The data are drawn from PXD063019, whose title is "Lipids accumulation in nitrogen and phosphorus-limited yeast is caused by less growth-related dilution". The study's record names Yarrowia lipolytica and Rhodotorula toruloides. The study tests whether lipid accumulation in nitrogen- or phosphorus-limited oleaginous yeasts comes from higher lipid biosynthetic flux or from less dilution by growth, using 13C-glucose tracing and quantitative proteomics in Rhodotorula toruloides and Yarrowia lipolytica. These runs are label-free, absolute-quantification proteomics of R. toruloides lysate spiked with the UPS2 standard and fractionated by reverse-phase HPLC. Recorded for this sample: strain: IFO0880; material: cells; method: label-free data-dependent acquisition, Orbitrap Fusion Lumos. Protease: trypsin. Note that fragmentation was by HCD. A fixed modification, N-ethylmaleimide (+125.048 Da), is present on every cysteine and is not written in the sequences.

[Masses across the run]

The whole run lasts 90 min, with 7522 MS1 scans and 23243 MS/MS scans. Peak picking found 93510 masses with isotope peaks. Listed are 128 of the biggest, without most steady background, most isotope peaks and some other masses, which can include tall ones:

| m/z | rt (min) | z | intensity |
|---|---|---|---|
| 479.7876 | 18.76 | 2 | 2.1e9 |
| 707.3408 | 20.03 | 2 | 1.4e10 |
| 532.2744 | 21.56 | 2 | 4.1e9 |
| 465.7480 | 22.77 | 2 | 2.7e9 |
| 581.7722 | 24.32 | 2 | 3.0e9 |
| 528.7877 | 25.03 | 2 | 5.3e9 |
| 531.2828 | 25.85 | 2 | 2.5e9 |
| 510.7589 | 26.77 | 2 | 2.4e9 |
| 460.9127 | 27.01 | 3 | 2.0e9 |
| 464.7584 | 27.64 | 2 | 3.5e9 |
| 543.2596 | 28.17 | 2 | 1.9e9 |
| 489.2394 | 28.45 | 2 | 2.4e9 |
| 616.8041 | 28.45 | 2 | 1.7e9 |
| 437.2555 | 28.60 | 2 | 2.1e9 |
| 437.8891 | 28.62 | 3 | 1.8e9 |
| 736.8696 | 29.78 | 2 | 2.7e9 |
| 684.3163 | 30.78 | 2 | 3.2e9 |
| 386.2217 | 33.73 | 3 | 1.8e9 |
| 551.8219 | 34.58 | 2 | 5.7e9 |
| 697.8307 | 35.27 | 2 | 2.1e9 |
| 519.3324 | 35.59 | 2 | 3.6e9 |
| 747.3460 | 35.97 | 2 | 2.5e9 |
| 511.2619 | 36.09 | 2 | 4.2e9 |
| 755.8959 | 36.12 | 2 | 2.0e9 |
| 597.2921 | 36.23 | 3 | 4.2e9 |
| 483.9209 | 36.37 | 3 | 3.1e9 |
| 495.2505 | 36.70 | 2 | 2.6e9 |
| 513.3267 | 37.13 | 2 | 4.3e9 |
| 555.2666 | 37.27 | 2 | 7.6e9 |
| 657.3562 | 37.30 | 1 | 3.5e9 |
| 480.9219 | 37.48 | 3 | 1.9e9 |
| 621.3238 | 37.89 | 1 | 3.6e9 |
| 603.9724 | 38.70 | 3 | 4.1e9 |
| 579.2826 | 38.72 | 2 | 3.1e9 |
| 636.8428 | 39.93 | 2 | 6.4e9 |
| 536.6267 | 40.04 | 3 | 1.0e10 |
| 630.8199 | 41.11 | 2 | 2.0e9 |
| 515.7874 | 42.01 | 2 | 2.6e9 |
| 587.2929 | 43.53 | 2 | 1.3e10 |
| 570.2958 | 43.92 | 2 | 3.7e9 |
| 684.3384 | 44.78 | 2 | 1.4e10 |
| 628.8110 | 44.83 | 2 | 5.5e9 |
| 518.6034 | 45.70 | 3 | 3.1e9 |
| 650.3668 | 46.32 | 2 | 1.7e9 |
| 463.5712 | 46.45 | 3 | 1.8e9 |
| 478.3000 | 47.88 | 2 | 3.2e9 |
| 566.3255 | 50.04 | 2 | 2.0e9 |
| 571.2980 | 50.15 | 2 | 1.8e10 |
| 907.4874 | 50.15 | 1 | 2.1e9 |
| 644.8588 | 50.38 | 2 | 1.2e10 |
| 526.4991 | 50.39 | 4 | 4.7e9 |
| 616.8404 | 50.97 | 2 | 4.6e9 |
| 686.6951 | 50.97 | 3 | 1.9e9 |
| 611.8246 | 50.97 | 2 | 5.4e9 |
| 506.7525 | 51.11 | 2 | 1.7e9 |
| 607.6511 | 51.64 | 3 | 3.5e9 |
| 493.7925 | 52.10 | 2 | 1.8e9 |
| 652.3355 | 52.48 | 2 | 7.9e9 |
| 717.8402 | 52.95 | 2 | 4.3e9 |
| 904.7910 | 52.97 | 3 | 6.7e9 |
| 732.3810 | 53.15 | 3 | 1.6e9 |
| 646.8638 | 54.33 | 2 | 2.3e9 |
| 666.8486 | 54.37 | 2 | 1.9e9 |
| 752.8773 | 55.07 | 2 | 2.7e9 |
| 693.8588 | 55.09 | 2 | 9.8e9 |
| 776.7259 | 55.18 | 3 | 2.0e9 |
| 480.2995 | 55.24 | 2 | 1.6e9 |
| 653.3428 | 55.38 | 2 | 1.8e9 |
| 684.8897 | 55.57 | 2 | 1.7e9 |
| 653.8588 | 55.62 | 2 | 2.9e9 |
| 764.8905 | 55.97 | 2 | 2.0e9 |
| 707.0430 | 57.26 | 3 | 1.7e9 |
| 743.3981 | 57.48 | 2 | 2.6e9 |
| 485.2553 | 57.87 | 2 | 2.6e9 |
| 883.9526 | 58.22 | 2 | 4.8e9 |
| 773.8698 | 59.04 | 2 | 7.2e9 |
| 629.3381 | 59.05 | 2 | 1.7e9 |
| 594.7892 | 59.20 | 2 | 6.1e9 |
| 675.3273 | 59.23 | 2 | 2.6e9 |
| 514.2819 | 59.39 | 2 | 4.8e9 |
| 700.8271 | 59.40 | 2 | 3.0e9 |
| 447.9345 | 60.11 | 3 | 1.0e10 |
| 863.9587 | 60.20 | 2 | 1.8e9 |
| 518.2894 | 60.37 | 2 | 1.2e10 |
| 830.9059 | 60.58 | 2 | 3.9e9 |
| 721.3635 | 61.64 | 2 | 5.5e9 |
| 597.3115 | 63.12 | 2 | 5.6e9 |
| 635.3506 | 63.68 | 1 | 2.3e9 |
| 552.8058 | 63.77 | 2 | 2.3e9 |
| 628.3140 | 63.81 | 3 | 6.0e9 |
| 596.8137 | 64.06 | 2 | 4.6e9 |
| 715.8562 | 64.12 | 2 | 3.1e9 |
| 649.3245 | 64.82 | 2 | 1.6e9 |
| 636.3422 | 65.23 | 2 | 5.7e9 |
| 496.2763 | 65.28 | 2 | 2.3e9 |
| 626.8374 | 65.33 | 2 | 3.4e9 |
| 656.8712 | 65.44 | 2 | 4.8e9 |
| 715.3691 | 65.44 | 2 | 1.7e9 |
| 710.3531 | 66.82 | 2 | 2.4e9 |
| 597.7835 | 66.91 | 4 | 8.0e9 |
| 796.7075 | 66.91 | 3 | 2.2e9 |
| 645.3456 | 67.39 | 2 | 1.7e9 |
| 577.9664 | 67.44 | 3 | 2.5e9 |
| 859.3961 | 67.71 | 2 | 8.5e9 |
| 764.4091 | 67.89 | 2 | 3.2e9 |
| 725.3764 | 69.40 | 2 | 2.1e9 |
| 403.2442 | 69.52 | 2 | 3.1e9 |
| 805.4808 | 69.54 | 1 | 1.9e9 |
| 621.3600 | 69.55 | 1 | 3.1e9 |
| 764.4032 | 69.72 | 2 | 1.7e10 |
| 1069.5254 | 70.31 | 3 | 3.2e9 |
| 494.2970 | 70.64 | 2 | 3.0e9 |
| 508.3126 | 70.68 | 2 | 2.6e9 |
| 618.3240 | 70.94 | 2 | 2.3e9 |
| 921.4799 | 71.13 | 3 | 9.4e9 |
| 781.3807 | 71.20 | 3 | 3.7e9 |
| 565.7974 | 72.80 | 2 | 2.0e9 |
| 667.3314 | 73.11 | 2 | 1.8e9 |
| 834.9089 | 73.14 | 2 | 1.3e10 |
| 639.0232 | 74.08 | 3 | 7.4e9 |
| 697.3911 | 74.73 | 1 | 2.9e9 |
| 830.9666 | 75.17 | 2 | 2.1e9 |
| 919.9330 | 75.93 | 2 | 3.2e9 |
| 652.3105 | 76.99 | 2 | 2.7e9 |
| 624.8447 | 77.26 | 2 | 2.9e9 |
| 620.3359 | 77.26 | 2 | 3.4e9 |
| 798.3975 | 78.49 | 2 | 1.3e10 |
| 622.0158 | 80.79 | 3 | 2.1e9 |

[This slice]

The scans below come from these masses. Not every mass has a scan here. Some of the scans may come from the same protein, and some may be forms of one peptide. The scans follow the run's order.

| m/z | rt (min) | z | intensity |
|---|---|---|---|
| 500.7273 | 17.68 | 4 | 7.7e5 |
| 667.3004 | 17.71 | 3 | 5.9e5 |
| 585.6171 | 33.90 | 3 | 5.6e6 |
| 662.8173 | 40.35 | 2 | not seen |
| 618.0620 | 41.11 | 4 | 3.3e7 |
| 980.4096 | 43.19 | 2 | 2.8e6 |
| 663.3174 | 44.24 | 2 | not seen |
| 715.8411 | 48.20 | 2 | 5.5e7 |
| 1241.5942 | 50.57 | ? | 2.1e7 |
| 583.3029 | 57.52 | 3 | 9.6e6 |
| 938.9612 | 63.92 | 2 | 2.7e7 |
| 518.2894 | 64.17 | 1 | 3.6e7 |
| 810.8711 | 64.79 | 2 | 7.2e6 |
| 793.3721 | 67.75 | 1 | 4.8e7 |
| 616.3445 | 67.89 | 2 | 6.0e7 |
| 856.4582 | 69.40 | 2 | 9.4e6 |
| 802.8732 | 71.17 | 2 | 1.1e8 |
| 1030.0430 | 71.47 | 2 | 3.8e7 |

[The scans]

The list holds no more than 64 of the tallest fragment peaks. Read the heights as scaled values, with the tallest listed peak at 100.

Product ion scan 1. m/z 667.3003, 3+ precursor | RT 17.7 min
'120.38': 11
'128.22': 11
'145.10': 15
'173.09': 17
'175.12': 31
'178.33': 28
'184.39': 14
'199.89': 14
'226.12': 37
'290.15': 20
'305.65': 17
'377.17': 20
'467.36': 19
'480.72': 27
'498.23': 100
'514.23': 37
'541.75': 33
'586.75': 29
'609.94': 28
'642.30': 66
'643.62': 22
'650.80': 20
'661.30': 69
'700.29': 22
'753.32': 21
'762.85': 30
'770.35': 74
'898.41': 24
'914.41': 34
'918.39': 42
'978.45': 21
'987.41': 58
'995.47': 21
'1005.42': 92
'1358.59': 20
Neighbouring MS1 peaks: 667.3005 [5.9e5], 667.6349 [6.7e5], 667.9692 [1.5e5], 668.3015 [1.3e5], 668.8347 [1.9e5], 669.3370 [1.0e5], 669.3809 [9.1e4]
Suggested sequence: ATDSTHSFASPQQQSHDR (prob. 0.99)
Matched peaks: a2 145.10; b2 173.09; y1 175.12; int. PQ 226.12; y2 290.15; y6-NH3^2 377.17; y8^2 498.23; y4 514.23; y9^2 541.75; y16^3 609.94; y5 642.30; y17^3 643.62; y11^2 650.80; p-H2O^3 661.30; b7 700.29; y6-NH3 753.32; y13^2 762.85; y6 770.35; y7 898.41; y16^2 914.41; b9 918.39; b10-H2O 987.41; y8 995.47; b10 1005.42; b13 1358.59

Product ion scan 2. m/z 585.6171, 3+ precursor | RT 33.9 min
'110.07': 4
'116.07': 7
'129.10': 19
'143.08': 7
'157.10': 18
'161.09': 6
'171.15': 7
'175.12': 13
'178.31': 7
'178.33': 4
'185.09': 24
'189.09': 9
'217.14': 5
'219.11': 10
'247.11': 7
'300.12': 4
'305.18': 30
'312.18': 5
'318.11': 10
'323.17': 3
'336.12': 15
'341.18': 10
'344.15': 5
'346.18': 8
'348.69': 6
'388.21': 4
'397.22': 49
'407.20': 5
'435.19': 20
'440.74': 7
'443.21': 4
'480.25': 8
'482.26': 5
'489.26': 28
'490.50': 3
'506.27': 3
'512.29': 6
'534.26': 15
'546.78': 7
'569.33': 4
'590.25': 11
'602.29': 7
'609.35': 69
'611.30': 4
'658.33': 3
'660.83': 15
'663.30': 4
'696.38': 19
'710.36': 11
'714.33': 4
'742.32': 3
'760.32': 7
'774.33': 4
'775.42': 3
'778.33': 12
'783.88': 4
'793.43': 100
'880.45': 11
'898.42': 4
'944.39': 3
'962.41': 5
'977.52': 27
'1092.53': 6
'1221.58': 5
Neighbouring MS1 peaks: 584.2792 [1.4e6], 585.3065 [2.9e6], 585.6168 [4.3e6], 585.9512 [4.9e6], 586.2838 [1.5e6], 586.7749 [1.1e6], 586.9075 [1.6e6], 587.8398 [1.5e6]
Suggested sequence: STM(+15.99)VVEDPSPSPSIHR (prob. 0.60) / STM(+15.99)VVEDPSPSPTVHR (prob. 0.40)
Matched peaks, assuming the first: Imm-H 110.07; int. PS-CO 157.10; a2 161.09; y1 175.12; int. PS 185.09; b2 189.09; int. M(+15.99)V-CO 219.11; int. M(+15.99)V 247.11; int. DPS 300.12; y5^2 305.18; y2 312.18; b3-H2O 318.11; b3 336.12; int. VED 344.15; int. M(+15.99)VV 346.18; y6^2 348.69; y7-H2O^2 388.21; y7^2 397.22; a4 407.20; b4 435.19; y8^2 440.74; int. VVED 443.21; y9-H2O^2 480.25; int. PSPSI 482.26; y9^2 489.26; y4 512.29; b5 534.26; y10^2 546.78; y11-H2O^2 602.29; y5 609.35; y11^2 611.30; y12^2 660.83; b6 663.30; y6 696.38; y13^2 710.36; b7-CH4SO 714.33; b7-H2O 760.32; y7-H2O 775.42; b7 778.33; y14^2 783.88; y7 793.43; b9-CH4SO 898.42; b9 962.41; y9 977.52; y10 1092.53; y11 1221.58

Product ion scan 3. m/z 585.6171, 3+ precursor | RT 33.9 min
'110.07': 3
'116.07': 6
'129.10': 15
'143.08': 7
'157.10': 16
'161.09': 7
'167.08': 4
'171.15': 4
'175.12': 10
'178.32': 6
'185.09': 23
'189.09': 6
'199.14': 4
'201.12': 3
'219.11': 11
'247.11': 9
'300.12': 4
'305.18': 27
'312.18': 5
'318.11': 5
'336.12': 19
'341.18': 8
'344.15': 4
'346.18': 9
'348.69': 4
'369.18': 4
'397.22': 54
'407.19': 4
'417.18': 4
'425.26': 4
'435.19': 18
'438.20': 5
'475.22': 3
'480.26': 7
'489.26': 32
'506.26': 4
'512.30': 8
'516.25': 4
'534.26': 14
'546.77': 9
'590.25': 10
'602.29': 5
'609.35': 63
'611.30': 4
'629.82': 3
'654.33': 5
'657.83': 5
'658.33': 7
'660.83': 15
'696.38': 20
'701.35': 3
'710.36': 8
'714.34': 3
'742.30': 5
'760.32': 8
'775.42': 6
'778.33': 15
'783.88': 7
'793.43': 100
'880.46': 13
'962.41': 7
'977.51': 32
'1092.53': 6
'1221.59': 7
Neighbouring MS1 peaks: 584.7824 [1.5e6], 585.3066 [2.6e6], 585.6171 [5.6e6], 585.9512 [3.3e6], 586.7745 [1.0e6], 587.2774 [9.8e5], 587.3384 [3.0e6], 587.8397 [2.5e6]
Suggested sequence: STM(+15.99)VVEDPSPSPSIHR (prob. 0.90) / STM(+15.99)VVEDPSPSPTVHR (prob. 0.05)
Matched peaks, assuming the first: Imm-H 110.07; int. PS-CO 157.10; a2 161.09; int. PS-H2O 167.08; int. VV-CO 171.15; y1 175.12; int. PS 185.09; b2 189.09; int. VV 199.14; int. SI 201.12; int. M(+15.99)V-CO 219.11; int. M(+15.99)V 247.11; int. DPS 300.12; y5^2 305.18; y2 312.18; b3-H2O 318.11; b3 336.12; int. VED 344.15; int. M(+15.99)VV 346.18; y6^2 348.69; int. PSPS 369.18; y7^2 397.22; a4 407.19; b4-H2O 417.18; y3 425.26; b4 435.19; int. M(+15.99)VVE 475.22; y9-H2O^2 480.26; y9^2 489.26; a5 506.26; y4 512.30; b5-H2O 516.25; b5 534.26; y10^2 546.77; y11-H2O^2 602.29; y5 609.35; y11^2 611.30; y12^2 660.83; y6 696.38; y13-H2O^2 701.35; y13^2 710.36; b7-H2O 760.32; y7-H2O 775.42; b7 778.33; y14^2 783.88; y7 793.43; y8 880.46; b9 962.41; y9 977.51; y10 1092.53; y11 1221.59

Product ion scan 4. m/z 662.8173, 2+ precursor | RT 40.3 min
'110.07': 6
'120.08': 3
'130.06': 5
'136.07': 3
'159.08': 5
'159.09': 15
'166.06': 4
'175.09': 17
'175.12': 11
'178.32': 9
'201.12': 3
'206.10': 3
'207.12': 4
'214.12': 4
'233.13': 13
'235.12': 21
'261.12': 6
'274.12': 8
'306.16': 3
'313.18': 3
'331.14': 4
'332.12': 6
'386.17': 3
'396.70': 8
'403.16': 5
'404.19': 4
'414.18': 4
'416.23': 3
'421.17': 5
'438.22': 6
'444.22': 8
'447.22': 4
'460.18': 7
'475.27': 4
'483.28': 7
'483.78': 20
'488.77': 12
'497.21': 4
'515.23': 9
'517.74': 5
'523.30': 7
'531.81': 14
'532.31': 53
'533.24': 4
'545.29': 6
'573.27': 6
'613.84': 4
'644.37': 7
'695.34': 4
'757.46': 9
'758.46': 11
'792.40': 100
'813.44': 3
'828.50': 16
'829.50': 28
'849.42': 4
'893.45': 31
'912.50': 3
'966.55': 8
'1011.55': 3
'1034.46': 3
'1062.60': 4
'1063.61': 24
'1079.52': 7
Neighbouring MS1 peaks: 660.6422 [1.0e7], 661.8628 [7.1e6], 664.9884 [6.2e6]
Suggested sequence: SASWTPYGGATAR (prob. 0.99)
Matched peaks: Imm-Y 136.07; b2 159.08; Imm-W 159.09; y1 175.12; y8^2 396.70; b4-H2O 414.18; y9-H2O^2 438.22; y9^2 447.22; b5-H2O 515.23; b5 533.24; y7 695.34; y8 792.40; y9 893.45; y10 1079.52

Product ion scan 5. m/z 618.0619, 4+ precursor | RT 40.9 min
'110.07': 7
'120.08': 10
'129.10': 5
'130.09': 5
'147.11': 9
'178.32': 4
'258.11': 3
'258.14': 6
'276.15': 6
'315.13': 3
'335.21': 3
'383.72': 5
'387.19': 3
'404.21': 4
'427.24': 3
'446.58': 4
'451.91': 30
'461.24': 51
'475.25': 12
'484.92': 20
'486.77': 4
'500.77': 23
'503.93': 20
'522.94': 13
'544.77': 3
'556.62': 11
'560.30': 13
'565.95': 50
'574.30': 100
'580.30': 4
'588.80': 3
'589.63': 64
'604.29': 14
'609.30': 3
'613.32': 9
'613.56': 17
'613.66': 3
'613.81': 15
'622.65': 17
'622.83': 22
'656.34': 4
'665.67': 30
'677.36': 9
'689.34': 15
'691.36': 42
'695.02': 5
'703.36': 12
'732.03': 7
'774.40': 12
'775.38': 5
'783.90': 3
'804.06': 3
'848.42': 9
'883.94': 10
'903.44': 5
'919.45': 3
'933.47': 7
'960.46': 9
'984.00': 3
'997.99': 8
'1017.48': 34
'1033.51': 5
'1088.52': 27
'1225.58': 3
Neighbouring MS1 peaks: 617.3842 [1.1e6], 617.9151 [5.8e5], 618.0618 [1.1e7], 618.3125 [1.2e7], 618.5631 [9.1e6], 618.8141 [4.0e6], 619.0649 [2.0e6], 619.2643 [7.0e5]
Suggested sequence: RQPIRDSFFPHAGGEAVEAQEK (prob. 0.99)
Matched peaks: Imm-H 110.07; Imm-F 120.08; y1-H2O 129.10; y1-NH3 130.09; y1 147.11; int. QE 258.11; y2-H2O 258.14; y2 276.15; int. AGGE 315.13; b6^2 383.72; y3-NH3 387.19; y3 404.21; b7^2 427.24; b11^3 461.24; y4 475.25; b12^3 484.92; b8^2 500.77; b13^3 503.93; b14^3 522.94; y11^2 544.77; b15^3 565.95; b9^2 574.30; b16^3 589.63; y5 604.29; p-H2O^4 613.56; p-NH3^4 613.81; b17^3 622.65; b10^2 622.83; b18^3 665.67; b19^3 689.34; b11^2 691.36; y6 703.36; b20^3 732.03; y7 774.40; b14-NH3^2 775.38; b14^2 783.90; b15^2 848.42; b16^2 883.94; y8 903.44; b17^2 933.47; y9 960.46; b18^2 997.99; y10 1017.48; b19^2 1033.51; y11 1088.52; y12 1225.58

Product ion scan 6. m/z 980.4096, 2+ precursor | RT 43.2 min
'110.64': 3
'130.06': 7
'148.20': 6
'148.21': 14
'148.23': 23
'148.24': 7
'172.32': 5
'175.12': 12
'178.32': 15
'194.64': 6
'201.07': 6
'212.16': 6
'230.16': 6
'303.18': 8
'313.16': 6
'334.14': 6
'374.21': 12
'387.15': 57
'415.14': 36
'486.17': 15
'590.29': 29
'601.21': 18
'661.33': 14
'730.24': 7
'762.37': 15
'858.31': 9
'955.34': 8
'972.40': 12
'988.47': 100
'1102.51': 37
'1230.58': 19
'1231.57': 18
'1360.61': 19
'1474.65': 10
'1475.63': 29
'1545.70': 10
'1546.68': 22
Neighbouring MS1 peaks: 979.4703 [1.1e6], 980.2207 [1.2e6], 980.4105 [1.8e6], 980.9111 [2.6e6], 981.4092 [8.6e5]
Suggested sequence: CWADEQNPETASEAQR (prob. 0.99)
Matched peaks: y1 175.12; a1 201.07; y2 303.18; y3 374.21; a2 387.15; b2 415.14; b3 486.17; y5 590.29; b4 601.21; y6 661.33; b5 730.24; y7 762.37; b6 858.31; b7-NH3 955.34; y9 988.47; y10 1102.51; y11 1230.58; y13 1474.65; y14 1545.70

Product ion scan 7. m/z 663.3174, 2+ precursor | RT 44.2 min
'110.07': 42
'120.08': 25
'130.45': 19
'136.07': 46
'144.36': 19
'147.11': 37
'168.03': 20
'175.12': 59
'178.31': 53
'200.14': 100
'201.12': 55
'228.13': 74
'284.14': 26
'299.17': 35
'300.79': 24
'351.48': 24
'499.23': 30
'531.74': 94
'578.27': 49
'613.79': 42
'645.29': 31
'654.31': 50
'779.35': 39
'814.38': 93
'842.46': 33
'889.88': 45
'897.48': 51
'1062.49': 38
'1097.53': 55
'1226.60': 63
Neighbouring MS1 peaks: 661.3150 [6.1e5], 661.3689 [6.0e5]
Suggested sequence: unassigned

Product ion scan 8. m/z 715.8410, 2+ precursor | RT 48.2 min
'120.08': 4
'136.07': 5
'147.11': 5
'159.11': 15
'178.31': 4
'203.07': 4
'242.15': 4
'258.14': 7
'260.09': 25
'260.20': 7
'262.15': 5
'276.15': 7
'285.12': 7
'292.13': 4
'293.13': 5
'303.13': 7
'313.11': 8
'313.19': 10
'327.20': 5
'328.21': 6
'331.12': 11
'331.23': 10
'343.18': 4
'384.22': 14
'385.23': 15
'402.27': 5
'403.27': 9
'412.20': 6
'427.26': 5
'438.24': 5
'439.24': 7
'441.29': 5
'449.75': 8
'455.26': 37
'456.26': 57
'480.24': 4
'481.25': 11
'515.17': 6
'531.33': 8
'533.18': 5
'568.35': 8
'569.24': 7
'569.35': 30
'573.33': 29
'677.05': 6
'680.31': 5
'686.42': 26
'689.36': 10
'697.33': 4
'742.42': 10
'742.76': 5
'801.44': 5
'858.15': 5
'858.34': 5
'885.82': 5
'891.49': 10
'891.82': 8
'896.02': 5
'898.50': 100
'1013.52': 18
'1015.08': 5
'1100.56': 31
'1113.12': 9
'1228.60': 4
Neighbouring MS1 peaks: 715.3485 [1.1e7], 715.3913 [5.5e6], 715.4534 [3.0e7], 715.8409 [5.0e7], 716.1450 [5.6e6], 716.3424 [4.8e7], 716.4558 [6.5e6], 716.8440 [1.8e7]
Suggested sequence: SDGASDPDLPTLSR (prob. 0.99)
Matched peaks: b2 203.07; b3 260.09; y2 262.15; a4 303.13; b4-H2O 313.11; b4 331.12; y8^2 449.75; b6-H2O 515.17; b6 533.18; y5 573.33; y6 686.42; y7 801.44; b9 858.34; y8 898.50; y9 1013.52; y10 1100.56; y12 1228.60

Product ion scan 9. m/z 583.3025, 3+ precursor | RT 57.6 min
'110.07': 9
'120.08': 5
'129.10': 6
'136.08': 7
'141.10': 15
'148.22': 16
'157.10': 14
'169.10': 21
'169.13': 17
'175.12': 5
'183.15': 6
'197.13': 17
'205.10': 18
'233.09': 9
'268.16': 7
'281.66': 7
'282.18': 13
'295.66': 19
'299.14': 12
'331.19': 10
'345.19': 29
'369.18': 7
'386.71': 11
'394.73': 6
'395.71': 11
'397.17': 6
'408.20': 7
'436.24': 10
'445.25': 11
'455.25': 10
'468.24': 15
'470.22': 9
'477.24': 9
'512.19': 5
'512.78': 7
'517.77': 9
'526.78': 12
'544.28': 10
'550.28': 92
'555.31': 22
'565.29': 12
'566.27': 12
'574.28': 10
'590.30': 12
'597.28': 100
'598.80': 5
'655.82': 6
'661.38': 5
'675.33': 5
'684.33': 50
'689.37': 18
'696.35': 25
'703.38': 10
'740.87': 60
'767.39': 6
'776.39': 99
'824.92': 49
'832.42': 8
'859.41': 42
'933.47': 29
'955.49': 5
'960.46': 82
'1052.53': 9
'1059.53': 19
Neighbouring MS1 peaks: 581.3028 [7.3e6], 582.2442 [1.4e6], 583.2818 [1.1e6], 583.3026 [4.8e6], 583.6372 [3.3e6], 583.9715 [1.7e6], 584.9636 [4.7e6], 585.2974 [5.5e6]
Suggested sequence: VPALGGGHVTYVPCPR (prob. 0.99)
Matched peaks: Imm-H 110.07; Imm-Y 136.08; int. PA-CO 141.10; int. PA 169.10; a2 169.13; y1 175.12; b2 197.13; b3 268.16; int. PAL 282.18; y4^2 299.14; b8^2 345.19; b9^2 394.73; b10-H2O^2 436.24; b10^2 445.25; b11-H2O^2 517.77; b11^2 526.78; y15^3 550.28; y4 597.28; y9^2 598.80; y11^2 655.82; a8 661.38; y12^2 684.33; b8 689.37; y5 696.35; y13^2 740.87; y14-H2O^2 767.39; y14^2 776.39; y15^2 824.92; y6 859.41; y7 960.46; y8 1059.53

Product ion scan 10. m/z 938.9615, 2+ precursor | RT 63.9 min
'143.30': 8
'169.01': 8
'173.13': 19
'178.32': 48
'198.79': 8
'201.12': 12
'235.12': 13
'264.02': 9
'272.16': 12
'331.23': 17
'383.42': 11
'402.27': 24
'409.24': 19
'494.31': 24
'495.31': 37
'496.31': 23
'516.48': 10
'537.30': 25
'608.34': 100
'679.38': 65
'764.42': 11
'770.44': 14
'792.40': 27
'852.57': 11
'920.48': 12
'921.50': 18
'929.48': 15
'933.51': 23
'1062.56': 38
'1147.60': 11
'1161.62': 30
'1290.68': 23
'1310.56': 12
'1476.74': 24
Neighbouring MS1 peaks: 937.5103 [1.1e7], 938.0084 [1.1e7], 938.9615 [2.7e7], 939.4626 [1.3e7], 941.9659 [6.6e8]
Suggested sequence: SLAEGEEVEYELVQGPK (prob. 0.90)
Matched peaks: a2 173.13; b2 201.12; b3 272.16; y7 770.44; y8 933.51; y9 1062.56; y10 1161.62; y11 1290.68; y13 1476.74

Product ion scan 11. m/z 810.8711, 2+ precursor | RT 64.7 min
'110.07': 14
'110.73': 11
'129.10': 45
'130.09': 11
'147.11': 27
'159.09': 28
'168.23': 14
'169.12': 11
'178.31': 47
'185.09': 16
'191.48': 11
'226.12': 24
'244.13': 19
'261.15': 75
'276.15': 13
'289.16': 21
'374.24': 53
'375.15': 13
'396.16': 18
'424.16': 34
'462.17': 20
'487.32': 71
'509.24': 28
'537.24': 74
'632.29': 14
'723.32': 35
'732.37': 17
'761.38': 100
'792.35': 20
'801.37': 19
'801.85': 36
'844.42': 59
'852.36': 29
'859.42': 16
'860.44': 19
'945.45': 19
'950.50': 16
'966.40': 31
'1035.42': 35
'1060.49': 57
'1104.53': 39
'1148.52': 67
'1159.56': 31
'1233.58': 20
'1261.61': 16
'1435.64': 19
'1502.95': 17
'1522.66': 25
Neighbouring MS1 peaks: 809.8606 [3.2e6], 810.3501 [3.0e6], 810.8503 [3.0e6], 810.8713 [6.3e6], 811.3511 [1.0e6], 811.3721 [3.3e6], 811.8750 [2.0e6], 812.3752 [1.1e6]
Suggested sequence: AGWM(+15.99)VDTPGEWVEK (prob. 0.90)
Matched peaks: y1-H2O 129.10; y1-NH3 130.09; y1 147.11; Imm-W 159.09; y2 276.15; b4 462.17; y7 844.42; y9 1060.49; y10 1159.56

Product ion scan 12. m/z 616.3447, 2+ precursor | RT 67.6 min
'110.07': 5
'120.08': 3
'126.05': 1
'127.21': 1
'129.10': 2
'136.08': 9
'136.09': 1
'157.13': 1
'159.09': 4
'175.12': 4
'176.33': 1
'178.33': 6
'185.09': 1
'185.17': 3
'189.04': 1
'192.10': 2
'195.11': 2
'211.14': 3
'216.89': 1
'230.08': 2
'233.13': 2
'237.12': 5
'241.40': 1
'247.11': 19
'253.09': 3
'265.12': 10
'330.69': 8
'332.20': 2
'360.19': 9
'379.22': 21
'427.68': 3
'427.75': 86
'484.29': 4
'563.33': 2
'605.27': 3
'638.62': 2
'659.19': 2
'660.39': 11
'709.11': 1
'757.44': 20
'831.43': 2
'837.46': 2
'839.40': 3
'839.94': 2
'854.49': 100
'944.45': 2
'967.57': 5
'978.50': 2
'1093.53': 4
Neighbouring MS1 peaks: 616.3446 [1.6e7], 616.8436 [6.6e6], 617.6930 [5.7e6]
Suggested sequence: YTIPPPQLFR (prob. 0.99)
Matched peaks: Imm-F 120.08; Imm-Y 136.08; y1 175.12; int. PP 195.11; int. IP 211.14; a2 237.12; b2-H2O 247.11; b2 265.12; y5^2 330.69; b3-H2O 360.19; y6^2 379.22; y7^2 427.75; y8^2 484.29; y4 563.33; y5 660.39; y6 757.44; y7-NH3 837.46; y7 854.49; y8 967.57

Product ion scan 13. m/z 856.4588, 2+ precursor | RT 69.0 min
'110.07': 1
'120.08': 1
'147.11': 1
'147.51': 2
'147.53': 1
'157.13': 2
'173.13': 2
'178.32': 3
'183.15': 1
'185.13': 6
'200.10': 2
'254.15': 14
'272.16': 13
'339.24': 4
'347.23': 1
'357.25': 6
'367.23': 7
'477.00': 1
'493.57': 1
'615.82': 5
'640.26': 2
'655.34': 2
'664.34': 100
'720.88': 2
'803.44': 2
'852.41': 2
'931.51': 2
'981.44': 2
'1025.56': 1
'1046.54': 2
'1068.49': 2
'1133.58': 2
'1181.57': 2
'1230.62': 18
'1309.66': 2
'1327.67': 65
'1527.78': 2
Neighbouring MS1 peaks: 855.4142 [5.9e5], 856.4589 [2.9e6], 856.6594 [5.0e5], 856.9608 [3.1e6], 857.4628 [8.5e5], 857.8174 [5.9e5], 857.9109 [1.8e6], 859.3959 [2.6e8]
Suggested sequence: LASLPPSDQDLVESLK (prob. 0.75) / IASLPPSDQDLVESLK (prob. 0.20)
Matched peaks, assuming the first: y1 147.11; a2 157.13; b2 185.13; b3-H2O 254.15; b3 272.16; y3 347.23; b4-H2O 367.23; y11^2 615.82; int. PPSDQD 640.26; y12-H2O^2 655.34; y12^2 664.34; y13^2 720.88; y7 803.44; y8 931.51; y9 1046.54; y10 1133.58; y11 1230.62; y12-H2O 1309.66; y12 1327.67; y14 1527.78

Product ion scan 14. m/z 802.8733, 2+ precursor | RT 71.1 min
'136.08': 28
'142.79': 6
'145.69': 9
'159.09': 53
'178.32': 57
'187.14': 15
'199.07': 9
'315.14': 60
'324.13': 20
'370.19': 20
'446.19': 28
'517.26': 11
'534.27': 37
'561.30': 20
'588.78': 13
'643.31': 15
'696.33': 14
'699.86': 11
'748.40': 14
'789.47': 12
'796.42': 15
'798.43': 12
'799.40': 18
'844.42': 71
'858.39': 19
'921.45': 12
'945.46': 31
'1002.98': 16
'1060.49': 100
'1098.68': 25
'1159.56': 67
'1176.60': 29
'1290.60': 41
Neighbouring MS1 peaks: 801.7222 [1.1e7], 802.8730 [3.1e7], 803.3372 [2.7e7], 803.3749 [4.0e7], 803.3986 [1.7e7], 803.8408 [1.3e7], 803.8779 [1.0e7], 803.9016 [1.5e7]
Compared with scan 11, the neutral mass is about 16.00 Da lighter. Recurring here: scan 11's y7, y9 and y10. Shifted by that mass: scan 11's b4 to 446.19.
Suggested sequence: AGWMVDTPGEWVEK (prob. 0.99)
Matched peaks: Imm-W 159.09; b3 315.14; b4 446.19; y4 561.30; y7 844.42; b8 858.39; y8 945.46; y9 1060.49; y10 1159.56; y11 1290.60

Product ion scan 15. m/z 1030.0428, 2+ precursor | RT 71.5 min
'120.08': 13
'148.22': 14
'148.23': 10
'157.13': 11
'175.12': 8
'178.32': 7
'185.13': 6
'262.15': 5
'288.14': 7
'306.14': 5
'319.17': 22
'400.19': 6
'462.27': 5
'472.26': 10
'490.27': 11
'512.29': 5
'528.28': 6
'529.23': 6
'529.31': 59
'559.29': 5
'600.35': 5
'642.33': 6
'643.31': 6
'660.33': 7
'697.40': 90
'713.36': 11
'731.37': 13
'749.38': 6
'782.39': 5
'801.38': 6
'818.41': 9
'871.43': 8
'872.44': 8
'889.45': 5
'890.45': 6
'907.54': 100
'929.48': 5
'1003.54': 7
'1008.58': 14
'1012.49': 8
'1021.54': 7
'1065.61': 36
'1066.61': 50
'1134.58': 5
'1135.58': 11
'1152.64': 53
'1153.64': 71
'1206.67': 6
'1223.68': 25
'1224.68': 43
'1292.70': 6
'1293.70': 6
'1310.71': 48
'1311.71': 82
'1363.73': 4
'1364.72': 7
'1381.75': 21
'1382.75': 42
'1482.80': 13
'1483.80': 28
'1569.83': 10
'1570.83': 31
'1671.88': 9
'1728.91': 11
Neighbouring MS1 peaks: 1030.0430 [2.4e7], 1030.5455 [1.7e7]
Suggested sequence: ALFGTSTASASGTPLPAPIGSR (prob. 0.99)
Matched peaks: Imm-F 120.08; a2 157.13; y1 175.12; b2 185.13; y2 262.15; int. FGT 306.14; y3 319.17; a5 462.27; b5-H2O 472.26; b5 490.27; y5 529.31; b6-H2O 559.29; y6 600.35; b7-H2O 660.33; y7 697.40; b8-H2O 731.37; b8 749.38; b9-H2O 818.41; b10-H2O 889.45; b10-H2O 13C 890.45; y9 907.54; y20-NH3^2 929.48; y10 1008.58; p-NH3^2 1021.54; y11 1065.61; y12 1152.64; y12 13C 1153.64; y13 1223.68; y14-H2O 1292.70; y14-H2O 13C 1293.70; y14 1310.71; y15-H2O 1363.73; y15-NH3 1364.72; y15 1381.75; y16 1482.80; y17 1569.83

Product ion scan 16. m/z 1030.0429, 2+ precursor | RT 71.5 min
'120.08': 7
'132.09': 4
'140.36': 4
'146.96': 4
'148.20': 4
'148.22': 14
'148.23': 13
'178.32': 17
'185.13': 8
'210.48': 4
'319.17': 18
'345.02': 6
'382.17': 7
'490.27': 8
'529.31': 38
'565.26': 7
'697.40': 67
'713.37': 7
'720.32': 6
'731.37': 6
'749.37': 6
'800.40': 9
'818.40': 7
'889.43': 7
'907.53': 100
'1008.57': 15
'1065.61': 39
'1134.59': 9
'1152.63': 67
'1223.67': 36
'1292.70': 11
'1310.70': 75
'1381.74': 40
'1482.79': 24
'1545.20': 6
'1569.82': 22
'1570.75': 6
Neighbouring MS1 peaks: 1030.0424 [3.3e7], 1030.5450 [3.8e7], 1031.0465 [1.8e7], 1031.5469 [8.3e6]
Same precursor as scan 15 and at about the same time. The peaks in common include scan 15's y10, y11, y12, y13, y14, y15, y16 and y17.
Suggested sequence: ALFGTSTASASGTPLPAPIGSR (prob. 0.99)
Matched peaks: Imm-F 120.08; b2 185.13; y3 319.17; b5 490.27; y5 529.31; y7 697.40; b8-H2O 731.37; b8 749.37; b9-H2O 818.40; b10-H2O 889.43; y9 907.53; y10 1008.57; y11 1065.61; y12 1152.63; y13 1223.67; y14-H2O 1292.70; y14 1310.70; y15 1381.74; y16 1482.79; y17 1569.82

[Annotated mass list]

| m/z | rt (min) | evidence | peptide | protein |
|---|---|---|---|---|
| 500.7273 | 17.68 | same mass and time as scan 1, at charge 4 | ATDSTHSFASPQQQSHDR | Cell polarity protein (A0A0K3CK10) |
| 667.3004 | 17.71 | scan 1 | ATDSTHSFASPQQQSHDR | Cell polarity protein (A0A0K3CK10) |
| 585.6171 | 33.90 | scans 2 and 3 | STM(+15.99)VVEDPSPSPSIHR | Cell polarity protein (A0A0K3CK10) |
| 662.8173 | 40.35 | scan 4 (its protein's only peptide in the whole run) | SASWTPYGGATAR | BY PROTMAP: gi|472581777|gb|EMS19492.1| MFS transporter, sugar:H+ symporter [Rhodosporidium toruloides NP11] gi|647402513|emb|CDR48746.1| RHTO0S20e00496g1_1 [Rhodosporidium toruloides] (A0A0K3CUF1) (rests on one peptide) |
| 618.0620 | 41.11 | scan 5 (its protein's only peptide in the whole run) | RQPIRDSFFPHAGGEAVEAQEK | Ribosome biogenesis protein Noc4 (A0A0K3CDE7) (rests on one peptide) |
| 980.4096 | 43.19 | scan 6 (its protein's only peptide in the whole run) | CWADEQNPETASEAQR | UBC core domain-containing protein (A0A2T0AAX4) (rests on one peptide) |
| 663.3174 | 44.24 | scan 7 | no label | - |
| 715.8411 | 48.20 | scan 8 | SDGASDPDLPTLSR | CLP1 |
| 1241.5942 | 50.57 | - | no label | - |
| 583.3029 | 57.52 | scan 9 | VPALGGGHVTYVPCPR | Nucleus protein (A0A2T0A645) |
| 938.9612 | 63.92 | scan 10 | SLAEGEEVEYELVQGPK | BY PROTMAP: gi|472587295|gb|EMS24794.1| cold-shock DNA-binding domain containing protein [Rhodosporidium toruloides NP11] gi|647401222|emb|CDR47306.1| RHTO0S14e01992g1_1 [Rhodosporidium toruloides] (A0A0K3CA77) |
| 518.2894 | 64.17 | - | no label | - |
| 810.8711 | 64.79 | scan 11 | AGWM(+15.99)VDTPGEWVEK | CLP1 |
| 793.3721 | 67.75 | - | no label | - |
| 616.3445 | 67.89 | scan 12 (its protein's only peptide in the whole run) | YTIPPPQLFR | BY PROTMAP: gi|647397974|emb|CDR41467.1| RHTO0S06e02124g1_1 [Rhodosporidium toruloides] (A0A0K3C870) (rests on one peptide) |
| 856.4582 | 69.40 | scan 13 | LASLPPSDQDLVESLK (I or L uncertain) | Cell polarity protein (A0A0K3CK10) |
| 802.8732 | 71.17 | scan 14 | AGWMVDTPGEWVEK | CLP1 |
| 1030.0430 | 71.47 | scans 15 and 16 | ALFGTSTASASGTPLPAPIGSR | BY PROTMAP: gi|472587295|gb|EMS24794.1| cold-shock DNA-binding domain containing protein [Rhodosporidium toruloides NP11] gi|647401222|emb|CDR47306.1| RHTO0S14e01992g1_1 [Rhodosporidium toruloides] (A0A0K3CA77) |

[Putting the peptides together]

- Scans 1, 3 and 13: 3 peptides of Cell polarity protein (FGENESH: predicted gene_9.219, A0A0K3CK10). These scans cover residues 277-292, 639-654 and 846-863 of its 1111 residues. Scan 2 may belong here too.
- Scans 8, 11 and 14: 2 peptides of Polynucleotide 5'-hydroxyl-kinase GRC3 (CLP1, A0A0K3CKY7). These scans cover residues 376-389 and 439-452 of its 597 residues.
- Scans 10, 15 and 16: 2 peptides of BY PROTMAP: gi|472587295|gb|EMS24794.1| cold-shock DNA-binding domain containing protein [Rhodosporidium toruloides NP11] gi|647401222|emb|CDR47306.1| RHTO0S14e01992g1_1 [Rhodosporidium toruloides] (FGENESH: predicted gene_2.582, A0A0K3CA77). These scans cover residues 138-154 and 445-466 of its 506 residues.